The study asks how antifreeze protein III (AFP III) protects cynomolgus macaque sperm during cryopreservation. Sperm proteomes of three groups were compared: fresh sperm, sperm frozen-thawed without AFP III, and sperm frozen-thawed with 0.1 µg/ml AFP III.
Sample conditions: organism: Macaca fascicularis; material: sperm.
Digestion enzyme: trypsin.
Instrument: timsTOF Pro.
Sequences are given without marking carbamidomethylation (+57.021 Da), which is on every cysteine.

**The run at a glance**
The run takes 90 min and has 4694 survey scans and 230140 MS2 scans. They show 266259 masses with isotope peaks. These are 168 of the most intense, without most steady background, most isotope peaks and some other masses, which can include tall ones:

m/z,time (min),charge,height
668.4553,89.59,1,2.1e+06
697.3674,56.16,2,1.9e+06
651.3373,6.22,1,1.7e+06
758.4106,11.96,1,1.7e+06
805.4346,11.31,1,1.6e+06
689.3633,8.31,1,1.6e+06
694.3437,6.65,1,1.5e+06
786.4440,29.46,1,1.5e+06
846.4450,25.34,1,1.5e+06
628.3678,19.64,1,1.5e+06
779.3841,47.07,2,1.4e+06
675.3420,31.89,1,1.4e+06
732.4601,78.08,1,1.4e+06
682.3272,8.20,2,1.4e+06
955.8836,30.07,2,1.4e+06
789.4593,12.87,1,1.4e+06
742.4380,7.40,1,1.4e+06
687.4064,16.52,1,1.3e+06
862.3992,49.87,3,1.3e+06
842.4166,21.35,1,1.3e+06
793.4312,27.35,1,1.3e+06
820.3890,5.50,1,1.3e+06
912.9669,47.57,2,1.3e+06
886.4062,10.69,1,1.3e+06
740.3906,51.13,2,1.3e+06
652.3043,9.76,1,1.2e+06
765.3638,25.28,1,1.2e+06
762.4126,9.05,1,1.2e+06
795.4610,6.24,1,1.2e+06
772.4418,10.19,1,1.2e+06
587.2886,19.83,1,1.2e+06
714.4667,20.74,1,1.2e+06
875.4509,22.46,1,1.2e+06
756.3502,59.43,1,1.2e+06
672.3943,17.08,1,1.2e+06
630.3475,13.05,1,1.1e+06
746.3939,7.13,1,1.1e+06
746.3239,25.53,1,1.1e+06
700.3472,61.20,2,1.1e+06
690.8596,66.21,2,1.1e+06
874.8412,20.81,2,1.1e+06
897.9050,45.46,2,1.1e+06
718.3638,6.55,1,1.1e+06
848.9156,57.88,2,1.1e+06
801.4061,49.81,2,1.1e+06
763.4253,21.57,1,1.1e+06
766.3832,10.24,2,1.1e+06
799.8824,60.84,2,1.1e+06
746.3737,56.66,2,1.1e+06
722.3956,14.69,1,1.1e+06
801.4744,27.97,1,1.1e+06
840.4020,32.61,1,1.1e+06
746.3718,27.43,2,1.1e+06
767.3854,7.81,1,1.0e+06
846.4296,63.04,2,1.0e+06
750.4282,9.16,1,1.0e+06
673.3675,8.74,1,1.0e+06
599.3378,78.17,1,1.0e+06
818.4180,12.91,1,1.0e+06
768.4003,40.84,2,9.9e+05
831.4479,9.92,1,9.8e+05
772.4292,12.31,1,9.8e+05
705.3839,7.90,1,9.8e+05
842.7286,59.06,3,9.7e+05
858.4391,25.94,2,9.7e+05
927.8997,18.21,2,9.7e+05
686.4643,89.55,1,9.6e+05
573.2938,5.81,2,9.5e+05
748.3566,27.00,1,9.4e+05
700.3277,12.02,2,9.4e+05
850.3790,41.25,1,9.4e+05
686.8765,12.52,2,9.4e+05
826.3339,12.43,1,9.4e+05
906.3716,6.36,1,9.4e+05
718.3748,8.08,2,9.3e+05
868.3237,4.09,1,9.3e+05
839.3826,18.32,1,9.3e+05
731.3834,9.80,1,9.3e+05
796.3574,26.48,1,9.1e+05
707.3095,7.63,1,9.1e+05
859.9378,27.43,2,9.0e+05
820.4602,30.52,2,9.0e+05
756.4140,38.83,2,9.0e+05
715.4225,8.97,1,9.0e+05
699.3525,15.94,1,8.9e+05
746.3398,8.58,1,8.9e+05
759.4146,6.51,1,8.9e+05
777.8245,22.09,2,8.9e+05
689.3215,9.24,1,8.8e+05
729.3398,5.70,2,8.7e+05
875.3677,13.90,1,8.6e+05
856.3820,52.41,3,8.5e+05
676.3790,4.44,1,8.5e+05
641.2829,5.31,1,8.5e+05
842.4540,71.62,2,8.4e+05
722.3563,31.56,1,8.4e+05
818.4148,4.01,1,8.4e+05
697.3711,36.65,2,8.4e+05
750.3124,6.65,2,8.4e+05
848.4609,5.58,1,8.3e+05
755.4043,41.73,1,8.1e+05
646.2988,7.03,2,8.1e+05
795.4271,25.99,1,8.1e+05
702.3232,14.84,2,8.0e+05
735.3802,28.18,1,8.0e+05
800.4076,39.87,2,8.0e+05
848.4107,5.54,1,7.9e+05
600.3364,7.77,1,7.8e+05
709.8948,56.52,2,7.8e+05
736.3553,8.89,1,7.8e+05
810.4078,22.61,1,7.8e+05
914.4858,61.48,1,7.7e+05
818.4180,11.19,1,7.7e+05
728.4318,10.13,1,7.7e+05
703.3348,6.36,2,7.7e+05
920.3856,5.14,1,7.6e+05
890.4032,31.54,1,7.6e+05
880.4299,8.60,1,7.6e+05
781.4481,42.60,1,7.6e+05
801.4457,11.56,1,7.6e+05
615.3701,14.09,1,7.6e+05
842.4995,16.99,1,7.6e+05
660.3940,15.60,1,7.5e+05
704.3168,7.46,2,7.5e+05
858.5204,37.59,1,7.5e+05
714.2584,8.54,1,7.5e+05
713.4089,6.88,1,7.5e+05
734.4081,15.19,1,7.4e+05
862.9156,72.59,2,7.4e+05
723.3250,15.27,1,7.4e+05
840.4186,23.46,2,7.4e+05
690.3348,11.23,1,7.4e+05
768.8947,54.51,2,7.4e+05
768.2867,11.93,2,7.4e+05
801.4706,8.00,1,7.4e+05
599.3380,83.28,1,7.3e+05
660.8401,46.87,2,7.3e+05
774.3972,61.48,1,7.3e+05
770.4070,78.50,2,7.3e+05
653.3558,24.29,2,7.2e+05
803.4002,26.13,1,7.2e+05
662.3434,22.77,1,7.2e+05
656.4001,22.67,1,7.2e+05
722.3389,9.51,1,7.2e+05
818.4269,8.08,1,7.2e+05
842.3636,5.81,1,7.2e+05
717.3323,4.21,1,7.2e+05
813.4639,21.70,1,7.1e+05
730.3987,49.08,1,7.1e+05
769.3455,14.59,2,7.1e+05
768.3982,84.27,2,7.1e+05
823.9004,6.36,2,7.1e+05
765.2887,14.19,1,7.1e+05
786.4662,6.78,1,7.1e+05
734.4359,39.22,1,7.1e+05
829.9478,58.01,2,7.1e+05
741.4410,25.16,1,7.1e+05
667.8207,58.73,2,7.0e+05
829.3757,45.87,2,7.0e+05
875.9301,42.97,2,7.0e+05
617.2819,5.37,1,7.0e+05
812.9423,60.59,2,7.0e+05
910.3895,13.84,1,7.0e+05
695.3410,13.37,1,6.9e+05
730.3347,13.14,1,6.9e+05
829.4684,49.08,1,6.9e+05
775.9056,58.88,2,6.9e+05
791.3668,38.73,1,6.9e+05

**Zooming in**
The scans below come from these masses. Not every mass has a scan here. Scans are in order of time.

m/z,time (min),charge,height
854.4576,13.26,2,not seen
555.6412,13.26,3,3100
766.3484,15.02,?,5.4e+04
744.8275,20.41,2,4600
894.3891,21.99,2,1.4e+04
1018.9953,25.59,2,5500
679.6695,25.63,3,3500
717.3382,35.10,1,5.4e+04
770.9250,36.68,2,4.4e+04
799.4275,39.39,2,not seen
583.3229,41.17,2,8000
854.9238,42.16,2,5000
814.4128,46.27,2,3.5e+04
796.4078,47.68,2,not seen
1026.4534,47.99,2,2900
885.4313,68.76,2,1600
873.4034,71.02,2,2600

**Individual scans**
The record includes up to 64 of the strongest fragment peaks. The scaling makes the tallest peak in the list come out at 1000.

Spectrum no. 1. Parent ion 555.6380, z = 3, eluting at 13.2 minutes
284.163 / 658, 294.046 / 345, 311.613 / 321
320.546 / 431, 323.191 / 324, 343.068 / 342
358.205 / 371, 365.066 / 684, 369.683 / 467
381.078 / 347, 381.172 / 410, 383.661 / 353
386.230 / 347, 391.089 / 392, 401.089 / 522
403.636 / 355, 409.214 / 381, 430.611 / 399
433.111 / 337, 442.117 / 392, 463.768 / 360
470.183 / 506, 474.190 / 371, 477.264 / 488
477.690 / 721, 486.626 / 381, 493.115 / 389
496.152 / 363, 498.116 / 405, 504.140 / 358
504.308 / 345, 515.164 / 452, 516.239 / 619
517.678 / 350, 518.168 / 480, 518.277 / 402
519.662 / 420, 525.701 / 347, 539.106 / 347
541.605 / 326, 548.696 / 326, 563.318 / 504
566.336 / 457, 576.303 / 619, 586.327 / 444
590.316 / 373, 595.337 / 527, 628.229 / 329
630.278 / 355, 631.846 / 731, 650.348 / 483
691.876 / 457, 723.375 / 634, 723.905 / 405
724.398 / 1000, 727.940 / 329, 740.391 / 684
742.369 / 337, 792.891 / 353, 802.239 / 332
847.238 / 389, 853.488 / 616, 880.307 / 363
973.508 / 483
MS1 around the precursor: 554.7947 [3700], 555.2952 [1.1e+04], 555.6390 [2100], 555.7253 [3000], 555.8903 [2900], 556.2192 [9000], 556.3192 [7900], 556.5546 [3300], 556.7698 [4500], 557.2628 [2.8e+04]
Labelled peaks: b6-18 = 586.33, y6-17 = 723.38, y13^2 = 723.91, y6 = 740.39, y7 = 853.49, y8-17 = 973.51
Rank 1: AFGKTVAHLQTVQHK (0.40) / AFGKTVAHIQTVQHK (0.20)
The I/L forms fit the peaks equally well.

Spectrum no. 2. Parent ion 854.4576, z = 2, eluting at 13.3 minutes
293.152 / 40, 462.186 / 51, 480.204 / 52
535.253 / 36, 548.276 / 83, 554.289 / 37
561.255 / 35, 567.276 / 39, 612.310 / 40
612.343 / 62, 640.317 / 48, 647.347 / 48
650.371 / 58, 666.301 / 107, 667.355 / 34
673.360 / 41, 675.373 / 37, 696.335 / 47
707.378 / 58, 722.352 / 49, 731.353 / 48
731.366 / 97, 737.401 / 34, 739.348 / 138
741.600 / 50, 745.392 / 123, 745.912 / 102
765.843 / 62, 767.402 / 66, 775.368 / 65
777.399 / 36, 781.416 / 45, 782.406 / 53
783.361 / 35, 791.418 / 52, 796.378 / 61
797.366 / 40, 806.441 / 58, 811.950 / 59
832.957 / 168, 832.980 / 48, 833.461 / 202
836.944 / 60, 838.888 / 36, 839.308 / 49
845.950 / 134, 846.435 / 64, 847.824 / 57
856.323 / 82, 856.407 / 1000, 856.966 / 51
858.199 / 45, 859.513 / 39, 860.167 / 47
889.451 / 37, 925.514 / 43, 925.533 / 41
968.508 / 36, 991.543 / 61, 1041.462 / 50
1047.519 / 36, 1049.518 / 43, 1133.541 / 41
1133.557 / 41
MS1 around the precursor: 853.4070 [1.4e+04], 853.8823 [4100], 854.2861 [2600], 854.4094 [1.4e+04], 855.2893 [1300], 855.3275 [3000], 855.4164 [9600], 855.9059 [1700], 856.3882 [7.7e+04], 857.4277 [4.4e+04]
Labelled peaks: b5 = 548.28, y5 = 612.34, b6 = 647.35, b14^2 = 781.42, precursor-17^2 = 845.95
Rank 1: [Carbamyl]-AFGKTVAHLQTVQHK (0.10) / [Carbamyl]-AFGKTVAHIQTVQHK (0.10) / AFGK[Carbamyl]TVAHLQTVQHK (0.05)

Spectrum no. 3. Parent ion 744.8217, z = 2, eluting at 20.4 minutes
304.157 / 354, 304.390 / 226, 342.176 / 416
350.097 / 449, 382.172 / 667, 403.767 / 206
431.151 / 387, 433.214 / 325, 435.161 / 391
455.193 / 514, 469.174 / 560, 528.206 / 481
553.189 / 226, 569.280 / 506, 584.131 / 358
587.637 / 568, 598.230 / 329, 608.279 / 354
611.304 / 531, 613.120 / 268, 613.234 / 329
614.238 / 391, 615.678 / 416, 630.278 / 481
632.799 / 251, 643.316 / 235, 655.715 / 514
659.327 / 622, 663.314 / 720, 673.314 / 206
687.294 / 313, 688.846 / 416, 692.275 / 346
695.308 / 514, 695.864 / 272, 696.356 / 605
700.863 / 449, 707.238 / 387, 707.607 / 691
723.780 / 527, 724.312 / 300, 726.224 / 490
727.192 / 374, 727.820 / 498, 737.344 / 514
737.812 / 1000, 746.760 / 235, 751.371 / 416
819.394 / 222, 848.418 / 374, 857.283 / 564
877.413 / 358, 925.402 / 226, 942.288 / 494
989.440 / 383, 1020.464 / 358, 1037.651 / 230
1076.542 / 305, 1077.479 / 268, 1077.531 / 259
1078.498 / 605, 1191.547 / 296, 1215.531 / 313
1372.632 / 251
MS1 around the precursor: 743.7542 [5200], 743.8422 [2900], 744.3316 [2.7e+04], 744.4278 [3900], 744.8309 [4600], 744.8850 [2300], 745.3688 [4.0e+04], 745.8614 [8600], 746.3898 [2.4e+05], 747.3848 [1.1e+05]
Labelled peaks: y2 = 304.16, b4 = 469.17, b6 = 613.23, y7 = 819.39, y10 = 1020.46, y11 = 1077.48
Rank 1: [Gln->pyro-Glu]-QYHGSGGVAMDVER (0.90)

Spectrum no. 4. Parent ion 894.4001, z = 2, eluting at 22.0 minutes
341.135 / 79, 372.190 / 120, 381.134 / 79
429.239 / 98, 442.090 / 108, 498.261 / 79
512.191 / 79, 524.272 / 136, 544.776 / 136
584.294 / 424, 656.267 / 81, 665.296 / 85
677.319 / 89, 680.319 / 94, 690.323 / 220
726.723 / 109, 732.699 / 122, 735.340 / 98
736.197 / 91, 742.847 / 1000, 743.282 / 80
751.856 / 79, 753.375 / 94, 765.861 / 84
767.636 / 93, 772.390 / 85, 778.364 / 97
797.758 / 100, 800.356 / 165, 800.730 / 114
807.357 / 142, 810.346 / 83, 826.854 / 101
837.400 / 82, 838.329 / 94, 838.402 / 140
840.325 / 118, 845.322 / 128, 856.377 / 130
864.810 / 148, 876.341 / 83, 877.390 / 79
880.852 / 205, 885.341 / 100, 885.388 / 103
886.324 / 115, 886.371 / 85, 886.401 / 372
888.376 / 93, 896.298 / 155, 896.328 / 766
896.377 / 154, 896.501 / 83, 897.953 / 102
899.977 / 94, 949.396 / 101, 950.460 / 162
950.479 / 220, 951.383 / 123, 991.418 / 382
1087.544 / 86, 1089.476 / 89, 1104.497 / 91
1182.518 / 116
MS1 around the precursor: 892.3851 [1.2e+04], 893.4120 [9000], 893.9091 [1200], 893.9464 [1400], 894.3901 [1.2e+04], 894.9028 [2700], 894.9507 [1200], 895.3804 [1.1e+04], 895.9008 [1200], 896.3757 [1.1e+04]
Labelled peaks: b5-18 = 512.19, y5 = 690.32, y12^2 = 742.85, y13^2 = 800.36, b14^2 = 807.36, y6 = 837.40, b8 = 838.33, precursor-18^2 = 885.39, y7 = 950.48, y8 = 1087.54
Rank 1: STDPENGHLFNCIQR (0.50) / STDPENGHIFNCIQR (0.50)
The I/L forms fit the peaks equally well.

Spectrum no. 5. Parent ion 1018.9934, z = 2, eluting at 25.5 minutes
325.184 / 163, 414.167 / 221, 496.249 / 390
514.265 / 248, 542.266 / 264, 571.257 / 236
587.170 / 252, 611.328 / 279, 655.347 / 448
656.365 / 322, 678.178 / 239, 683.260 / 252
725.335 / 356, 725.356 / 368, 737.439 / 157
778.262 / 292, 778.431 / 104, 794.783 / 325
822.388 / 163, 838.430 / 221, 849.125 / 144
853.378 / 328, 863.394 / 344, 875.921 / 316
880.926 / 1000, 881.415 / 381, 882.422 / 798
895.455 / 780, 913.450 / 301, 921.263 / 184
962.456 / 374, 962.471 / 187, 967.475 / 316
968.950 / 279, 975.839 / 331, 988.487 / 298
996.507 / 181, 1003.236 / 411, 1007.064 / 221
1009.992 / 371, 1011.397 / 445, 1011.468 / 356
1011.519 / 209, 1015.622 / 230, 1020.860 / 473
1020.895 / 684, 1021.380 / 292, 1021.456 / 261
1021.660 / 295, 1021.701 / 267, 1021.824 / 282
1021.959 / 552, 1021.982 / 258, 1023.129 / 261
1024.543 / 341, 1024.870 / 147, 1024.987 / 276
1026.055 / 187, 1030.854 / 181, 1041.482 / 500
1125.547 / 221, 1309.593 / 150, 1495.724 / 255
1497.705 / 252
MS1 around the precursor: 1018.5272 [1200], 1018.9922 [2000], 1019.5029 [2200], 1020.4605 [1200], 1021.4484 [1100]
Labelled peaks: y4 = 496.25, b4 = 542.27, b5 = 655.35, y6 = 725.36, y7 = 838.43, y15^2 = 880.93, b15^2 = 881.42, y8 = 895.46, y16^2 = 962.47, y9 = 996.51, precursor-18^2 = 1009.99, b8 = 1041.48, y10 = 1125.55, y13 = 1495.72
Rank 1: LYHQLEQETGIQTGYTR (0.99)

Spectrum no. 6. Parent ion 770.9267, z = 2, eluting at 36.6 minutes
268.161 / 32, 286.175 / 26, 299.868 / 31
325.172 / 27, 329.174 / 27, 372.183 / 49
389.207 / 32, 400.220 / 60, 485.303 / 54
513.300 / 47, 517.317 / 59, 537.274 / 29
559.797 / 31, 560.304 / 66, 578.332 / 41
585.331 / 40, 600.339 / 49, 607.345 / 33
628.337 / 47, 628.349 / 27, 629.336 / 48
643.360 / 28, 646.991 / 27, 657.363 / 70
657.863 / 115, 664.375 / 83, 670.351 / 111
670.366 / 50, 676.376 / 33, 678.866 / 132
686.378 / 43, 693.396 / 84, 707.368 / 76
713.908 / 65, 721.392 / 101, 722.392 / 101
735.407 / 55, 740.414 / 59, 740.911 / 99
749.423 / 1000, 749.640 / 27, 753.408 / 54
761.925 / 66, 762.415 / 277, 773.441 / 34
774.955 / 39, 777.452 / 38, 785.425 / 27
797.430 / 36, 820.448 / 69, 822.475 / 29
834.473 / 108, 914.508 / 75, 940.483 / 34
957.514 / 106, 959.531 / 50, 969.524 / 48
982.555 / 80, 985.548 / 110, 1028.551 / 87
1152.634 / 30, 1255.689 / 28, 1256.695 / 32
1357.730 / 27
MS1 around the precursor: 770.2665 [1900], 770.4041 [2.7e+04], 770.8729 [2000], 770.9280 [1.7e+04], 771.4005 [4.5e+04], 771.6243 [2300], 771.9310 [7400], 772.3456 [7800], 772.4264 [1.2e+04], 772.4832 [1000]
Labelled peaks: b3-18 = 268.16, b3 = 286.18, y3-17 = 372.18, y3 = 389.21, b5 = 400.22, a6 = 485.30, b6 = 513.30, y4 = 560.30, y11^2 = 628.35, y12-17^2 = 670.37, y12^2 = 678.87, a8 = 693.40, y5 = 707.37, b8 = 721.39, y13^2 = 735.41, precursor-18^2 = 761.93, precursor-17^2 = 762.42, y6 = 820.45, b9 = 834.47, y7-17 = 940.48, y7 = 957.51, y8 = 1028.55, b11 = 1152.63, y11 = 1255.69, y11+i = 1256.70
Rank 1: ALTGGIAHLFK[Carbamyl]QNK (0.90)

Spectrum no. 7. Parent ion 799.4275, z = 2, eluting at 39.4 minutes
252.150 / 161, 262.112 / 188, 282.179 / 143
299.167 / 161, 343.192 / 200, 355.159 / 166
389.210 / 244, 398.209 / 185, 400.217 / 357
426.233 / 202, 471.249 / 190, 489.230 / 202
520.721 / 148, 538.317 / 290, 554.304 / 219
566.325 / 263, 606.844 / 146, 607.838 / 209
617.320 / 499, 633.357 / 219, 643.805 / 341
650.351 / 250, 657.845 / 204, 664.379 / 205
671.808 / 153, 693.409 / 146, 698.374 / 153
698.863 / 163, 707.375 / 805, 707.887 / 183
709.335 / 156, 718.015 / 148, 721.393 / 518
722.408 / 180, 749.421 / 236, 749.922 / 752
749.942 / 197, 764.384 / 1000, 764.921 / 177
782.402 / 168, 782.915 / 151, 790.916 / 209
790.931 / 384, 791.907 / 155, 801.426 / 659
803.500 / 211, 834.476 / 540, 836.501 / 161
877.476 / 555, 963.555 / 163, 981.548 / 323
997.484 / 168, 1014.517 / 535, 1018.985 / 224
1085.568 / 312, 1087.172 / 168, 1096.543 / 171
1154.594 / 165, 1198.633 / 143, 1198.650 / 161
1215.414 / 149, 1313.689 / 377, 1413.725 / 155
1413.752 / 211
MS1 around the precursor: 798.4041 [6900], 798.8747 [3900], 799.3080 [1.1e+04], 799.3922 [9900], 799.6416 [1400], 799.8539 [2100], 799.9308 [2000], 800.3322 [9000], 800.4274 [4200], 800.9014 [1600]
Relative to scan 6, the neutral mass is about 57.00 Da heavier. The peaks in common include that scan's b5, b8, b9 and y3. Shifted by that mass, divided by the ion's charge: scan 6's y4 to 617.32, y5 to 764.38, y7 to 1014.52, y8 to 1085.57, y12^2 to 707.38.
Labelled peaks: internal-GGIA = 299.17, b4 = 343.19, y3 = 389.21, b5 = 400.22, b7-18 = 566.33, y4 = 617.32, y12-18^2 = 698.37, y12-17^2 = 698.86, y12^2 = 707.38, b8 = 721.39, y5 = 764.38, precursor-17^2 = 790.93, b9 = 834.48, y6 = 877.48, b10-18 = 963.56, b10 = 981.55, y7-17 = 997.48, y7 = 1014.52, y8 = 1085.57, y9 = 1198.65, y12 = 1413.75
Rank 1: ALTGGIAHLFK[Succinyl]QNK (0.85)

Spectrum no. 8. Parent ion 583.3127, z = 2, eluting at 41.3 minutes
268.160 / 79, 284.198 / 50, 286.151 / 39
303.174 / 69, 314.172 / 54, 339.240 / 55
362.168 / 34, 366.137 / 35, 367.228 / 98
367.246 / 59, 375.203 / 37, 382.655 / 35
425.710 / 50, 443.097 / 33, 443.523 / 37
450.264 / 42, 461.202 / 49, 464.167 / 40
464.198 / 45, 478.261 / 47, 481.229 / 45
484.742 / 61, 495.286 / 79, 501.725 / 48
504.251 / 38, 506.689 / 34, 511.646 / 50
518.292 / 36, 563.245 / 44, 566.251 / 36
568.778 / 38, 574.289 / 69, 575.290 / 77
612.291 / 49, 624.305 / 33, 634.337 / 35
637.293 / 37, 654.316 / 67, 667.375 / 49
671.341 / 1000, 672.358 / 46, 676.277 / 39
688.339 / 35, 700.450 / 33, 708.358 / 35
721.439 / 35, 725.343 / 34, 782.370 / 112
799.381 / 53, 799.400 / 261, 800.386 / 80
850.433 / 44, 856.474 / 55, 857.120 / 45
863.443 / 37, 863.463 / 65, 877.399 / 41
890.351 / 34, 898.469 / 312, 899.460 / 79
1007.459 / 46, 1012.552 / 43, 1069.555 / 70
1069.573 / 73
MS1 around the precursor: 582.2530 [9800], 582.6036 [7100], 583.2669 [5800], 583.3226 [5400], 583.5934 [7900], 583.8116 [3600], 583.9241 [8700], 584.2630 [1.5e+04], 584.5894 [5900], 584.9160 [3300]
Labelled peaks: b3 = 268.16, y2-17 = 286.15, y2 = 303.17, b4 = 367.23, b5-17 = 478.26, b5 = 495.29, y5 = 574.29, y6-17 = 654.32, y6 = 671.34, y7-17 = 782.37, y7 = 799.40, b9 = 863.46, y8 = 898.47
Rank 1: PGLVQPGVDQR (0.99)

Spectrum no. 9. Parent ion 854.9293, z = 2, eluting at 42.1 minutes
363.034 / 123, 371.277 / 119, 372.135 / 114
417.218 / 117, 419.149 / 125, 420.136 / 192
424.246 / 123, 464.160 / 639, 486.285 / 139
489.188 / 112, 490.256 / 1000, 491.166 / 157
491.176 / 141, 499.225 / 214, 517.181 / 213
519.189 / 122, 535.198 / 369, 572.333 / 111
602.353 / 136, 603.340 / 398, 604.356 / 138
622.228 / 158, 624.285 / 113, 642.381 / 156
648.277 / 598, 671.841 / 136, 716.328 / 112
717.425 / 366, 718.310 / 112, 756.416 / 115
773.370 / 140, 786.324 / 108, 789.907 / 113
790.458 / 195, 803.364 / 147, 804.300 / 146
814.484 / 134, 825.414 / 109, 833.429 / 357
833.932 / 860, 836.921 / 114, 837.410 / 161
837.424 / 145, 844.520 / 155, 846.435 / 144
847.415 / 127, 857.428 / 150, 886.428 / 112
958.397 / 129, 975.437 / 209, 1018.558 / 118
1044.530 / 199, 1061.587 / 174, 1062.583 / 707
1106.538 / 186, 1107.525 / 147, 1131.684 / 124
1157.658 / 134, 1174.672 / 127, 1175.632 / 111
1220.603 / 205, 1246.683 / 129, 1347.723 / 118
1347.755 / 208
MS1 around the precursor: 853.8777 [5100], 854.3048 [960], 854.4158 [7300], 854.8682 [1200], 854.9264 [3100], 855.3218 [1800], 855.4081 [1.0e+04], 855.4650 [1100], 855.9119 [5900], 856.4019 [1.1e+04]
Labelled peaks: b4 = 464.16, y4 = 490.26, b5-18 = 517.18, b5 = 535.20, y5 = 603.34, b6 = 648.28, b14-17^2 = 773.37, b9-18 = 975.44, y9 = 1061.59, b10 = 1106.54, y10-17 = 1157.66, y10 = 1174.67
Rank 1: CAMTALSSK[Carbamyl]LISQQK (0.35)

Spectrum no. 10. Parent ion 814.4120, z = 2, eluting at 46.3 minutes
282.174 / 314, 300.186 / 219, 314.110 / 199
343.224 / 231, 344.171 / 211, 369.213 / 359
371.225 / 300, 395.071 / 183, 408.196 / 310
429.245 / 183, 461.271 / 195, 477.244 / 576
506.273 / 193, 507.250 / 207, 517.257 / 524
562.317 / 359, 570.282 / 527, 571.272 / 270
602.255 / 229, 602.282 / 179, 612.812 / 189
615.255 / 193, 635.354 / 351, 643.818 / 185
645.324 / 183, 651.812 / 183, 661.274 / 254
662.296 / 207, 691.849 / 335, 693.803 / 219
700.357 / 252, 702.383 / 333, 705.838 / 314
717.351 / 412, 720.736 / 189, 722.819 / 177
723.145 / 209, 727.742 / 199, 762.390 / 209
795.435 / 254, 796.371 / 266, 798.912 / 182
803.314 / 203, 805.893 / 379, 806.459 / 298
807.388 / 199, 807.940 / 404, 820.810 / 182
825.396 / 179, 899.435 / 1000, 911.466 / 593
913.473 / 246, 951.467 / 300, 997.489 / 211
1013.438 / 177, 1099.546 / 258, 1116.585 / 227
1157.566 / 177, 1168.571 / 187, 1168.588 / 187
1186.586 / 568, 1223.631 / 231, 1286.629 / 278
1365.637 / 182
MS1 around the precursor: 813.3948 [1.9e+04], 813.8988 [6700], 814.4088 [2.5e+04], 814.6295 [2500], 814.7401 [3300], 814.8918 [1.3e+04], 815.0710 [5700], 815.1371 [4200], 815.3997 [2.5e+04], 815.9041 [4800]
Labelled peaks: y4 = 477.24, b5 = 570.28, y11^2 = 643.82, y12-17^2 = 691.85, y12^2 = 700.36, b6 = 717.35, precursor-17^2 = 805.89, y8 = 911.47, b8 = 951.47, y11 = 1286.63
Rank 1: DILNNFPHSIAMQK (0.90)

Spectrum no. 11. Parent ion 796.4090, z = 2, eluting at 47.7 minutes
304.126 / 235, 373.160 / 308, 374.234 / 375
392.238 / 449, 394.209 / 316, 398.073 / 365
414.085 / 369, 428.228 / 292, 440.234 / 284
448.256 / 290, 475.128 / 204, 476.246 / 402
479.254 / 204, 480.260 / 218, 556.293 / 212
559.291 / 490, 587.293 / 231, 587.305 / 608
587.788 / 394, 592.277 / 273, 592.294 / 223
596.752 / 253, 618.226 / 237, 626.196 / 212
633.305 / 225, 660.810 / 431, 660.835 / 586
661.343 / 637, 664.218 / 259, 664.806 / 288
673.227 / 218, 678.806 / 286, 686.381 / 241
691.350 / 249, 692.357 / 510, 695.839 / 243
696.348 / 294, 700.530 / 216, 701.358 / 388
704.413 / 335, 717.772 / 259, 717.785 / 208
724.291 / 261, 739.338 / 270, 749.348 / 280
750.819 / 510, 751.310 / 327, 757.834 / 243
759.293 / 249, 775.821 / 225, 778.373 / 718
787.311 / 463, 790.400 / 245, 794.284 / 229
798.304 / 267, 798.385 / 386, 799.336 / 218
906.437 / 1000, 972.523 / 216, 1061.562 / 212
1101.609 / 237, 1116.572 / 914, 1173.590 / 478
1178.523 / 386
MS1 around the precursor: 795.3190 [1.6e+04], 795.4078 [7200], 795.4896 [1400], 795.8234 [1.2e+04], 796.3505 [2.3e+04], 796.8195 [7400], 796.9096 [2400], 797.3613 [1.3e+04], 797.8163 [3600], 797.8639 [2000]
Labelled peaks: b5 = 476.25, y11^2 = 587.31, y5 = 592.28, y12^2 = 660.84, y12^2+i = 661.34, b7 = 686.38, y6 = 691.35, y13^2 = 696.35, y7 = 778.37, y8 = 906.44, y10 = 1116.57, y11 = 1173.59
Rank 1: LSAFGPIQSVTVCGR (0.99)

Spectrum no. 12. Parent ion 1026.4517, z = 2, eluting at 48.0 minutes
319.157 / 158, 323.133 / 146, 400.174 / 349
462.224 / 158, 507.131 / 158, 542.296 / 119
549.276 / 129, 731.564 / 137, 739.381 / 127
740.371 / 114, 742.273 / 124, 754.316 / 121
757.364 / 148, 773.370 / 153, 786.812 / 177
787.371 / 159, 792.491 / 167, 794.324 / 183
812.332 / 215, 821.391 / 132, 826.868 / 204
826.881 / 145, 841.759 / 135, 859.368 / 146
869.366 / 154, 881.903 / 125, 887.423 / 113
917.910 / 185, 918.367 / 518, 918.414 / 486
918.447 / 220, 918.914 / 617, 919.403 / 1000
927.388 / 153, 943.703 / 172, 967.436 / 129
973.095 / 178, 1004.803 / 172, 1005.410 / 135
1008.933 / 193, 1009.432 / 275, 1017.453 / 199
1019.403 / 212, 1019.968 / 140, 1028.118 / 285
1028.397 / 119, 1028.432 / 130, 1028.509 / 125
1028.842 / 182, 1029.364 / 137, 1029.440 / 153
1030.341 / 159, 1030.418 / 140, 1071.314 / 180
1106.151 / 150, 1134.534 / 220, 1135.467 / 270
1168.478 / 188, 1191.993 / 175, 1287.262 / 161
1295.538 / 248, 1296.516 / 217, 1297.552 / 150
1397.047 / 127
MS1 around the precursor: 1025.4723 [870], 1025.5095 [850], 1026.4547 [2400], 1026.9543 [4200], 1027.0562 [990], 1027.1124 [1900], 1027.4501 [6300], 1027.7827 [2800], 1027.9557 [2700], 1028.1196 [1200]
Labelled peaks: b4 = 400.17, y4 = 462.22, b7-18 = 739.38, b7-17 = 740.37, y14^2 = 826.88, y8 = 918.37, y16^2 = 918.91, precursor-18^2 = 1017.45, b10 = 1134.53, y11 = 1295.54
Rank 1: NTPSPFIETFPEDDEASR (0.90)

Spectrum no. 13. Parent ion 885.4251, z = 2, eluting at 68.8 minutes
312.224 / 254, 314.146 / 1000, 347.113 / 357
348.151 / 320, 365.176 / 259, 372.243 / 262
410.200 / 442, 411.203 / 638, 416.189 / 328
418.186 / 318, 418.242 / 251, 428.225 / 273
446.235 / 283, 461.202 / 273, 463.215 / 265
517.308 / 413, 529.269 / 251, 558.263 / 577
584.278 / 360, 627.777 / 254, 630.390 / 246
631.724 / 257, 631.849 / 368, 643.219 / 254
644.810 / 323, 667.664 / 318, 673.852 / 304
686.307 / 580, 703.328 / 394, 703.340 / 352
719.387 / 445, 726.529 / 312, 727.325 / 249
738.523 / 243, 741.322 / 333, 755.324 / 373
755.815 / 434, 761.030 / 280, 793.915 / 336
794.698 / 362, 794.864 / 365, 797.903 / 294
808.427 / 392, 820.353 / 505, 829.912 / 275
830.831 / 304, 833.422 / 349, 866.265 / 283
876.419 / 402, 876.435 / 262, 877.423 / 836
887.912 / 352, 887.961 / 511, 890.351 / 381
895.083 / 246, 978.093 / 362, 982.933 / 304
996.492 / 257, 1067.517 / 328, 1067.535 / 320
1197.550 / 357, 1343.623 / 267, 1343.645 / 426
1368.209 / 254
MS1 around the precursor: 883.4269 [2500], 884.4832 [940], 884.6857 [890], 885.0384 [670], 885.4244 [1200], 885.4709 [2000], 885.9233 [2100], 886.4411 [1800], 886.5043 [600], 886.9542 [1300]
Labelled peaks: b3 = 314.15, b4-17 = 410.20, internal-GQIF = 446.24, y4 = 517.31, b6-17 = 686.31, b6 = 703.34, y6 = 719.39, y7 = 833.42, precursor-18^2 = 876.44, y8 = 996.49, y9 = 1067.54, y11 = 1343.65
Rank 1: QGQIFEAYNMAALWK (0.99)

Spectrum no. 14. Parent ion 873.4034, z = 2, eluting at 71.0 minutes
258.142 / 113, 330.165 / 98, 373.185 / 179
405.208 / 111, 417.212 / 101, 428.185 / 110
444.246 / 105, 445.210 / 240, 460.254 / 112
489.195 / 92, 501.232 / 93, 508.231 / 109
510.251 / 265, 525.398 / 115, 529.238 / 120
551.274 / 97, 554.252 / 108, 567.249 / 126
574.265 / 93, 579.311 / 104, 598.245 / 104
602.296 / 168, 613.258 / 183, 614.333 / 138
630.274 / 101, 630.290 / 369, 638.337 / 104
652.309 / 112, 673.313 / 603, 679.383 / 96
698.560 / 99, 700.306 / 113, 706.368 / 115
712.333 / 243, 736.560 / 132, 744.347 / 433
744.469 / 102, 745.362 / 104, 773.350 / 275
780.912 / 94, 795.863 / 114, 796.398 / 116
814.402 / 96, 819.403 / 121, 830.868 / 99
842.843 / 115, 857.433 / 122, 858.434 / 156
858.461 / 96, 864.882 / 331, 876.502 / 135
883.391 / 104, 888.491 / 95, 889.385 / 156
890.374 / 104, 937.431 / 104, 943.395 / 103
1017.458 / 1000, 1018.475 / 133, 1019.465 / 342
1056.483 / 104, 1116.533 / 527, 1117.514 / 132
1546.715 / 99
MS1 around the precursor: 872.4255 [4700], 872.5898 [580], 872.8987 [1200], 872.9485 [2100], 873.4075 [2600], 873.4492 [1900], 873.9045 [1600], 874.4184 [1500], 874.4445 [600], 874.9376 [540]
Labelled peaks: b3 = 330.17, internal-VCL = 373.19, y4 = 510.25, internal-ENWV = 529.24, b5-17 = 613.26, b5 = 630.29, y5 = 673.31, y11-17^2 = 700.31, b6-17 = 712.33, y6 = 744.35, y12^2 = 773.35, y7 = 857.43, precursor-17^2 = 864.88, b7 = 889.39, y8 = 1017.46, b9-17 = 1056.48, y9 = 1116.53
Rank 1: SLENWVCLAYFESK (0.99)

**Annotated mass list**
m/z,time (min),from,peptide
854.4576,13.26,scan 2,[Carbamyl]-AFGKTVAHLQTVQHK (only a guess)
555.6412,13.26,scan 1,AFGKTVAHLQTVQHK (only a guess)
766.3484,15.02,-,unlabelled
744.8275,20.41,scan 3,[Gln->pyro-Glu]-QYHGSGGVAMDVER
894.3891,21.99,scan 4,STDPENGHLFNCIQR (I or L uncertain)
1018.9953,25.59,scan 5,LYHQLEQETGIQTGYTR
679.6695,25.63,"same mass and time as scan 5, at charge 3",LYHQLEQETGIQTGYTR
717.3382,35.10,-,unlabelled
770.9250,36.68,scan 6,ALTGGIAHLFK[Carbamyl]QNK
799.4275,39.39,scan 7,ALTGGIAHLFK[Succinyl]QNK
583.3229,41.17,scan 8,PGLVQPGVDQR
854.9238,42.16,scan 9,CAMTALSSK[Carbamyl]LISQQK (only a guess)
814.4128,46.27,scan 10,DILNNFPHSIAMQK
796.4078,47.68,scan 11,LSAFGPIQSVTVCGR
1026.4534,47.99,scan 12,NTPSPFIETFPEDDEASR
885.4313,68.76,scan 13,QGQIFEAYNMAALWK
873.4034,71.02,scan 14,SLENWVCLAYFESK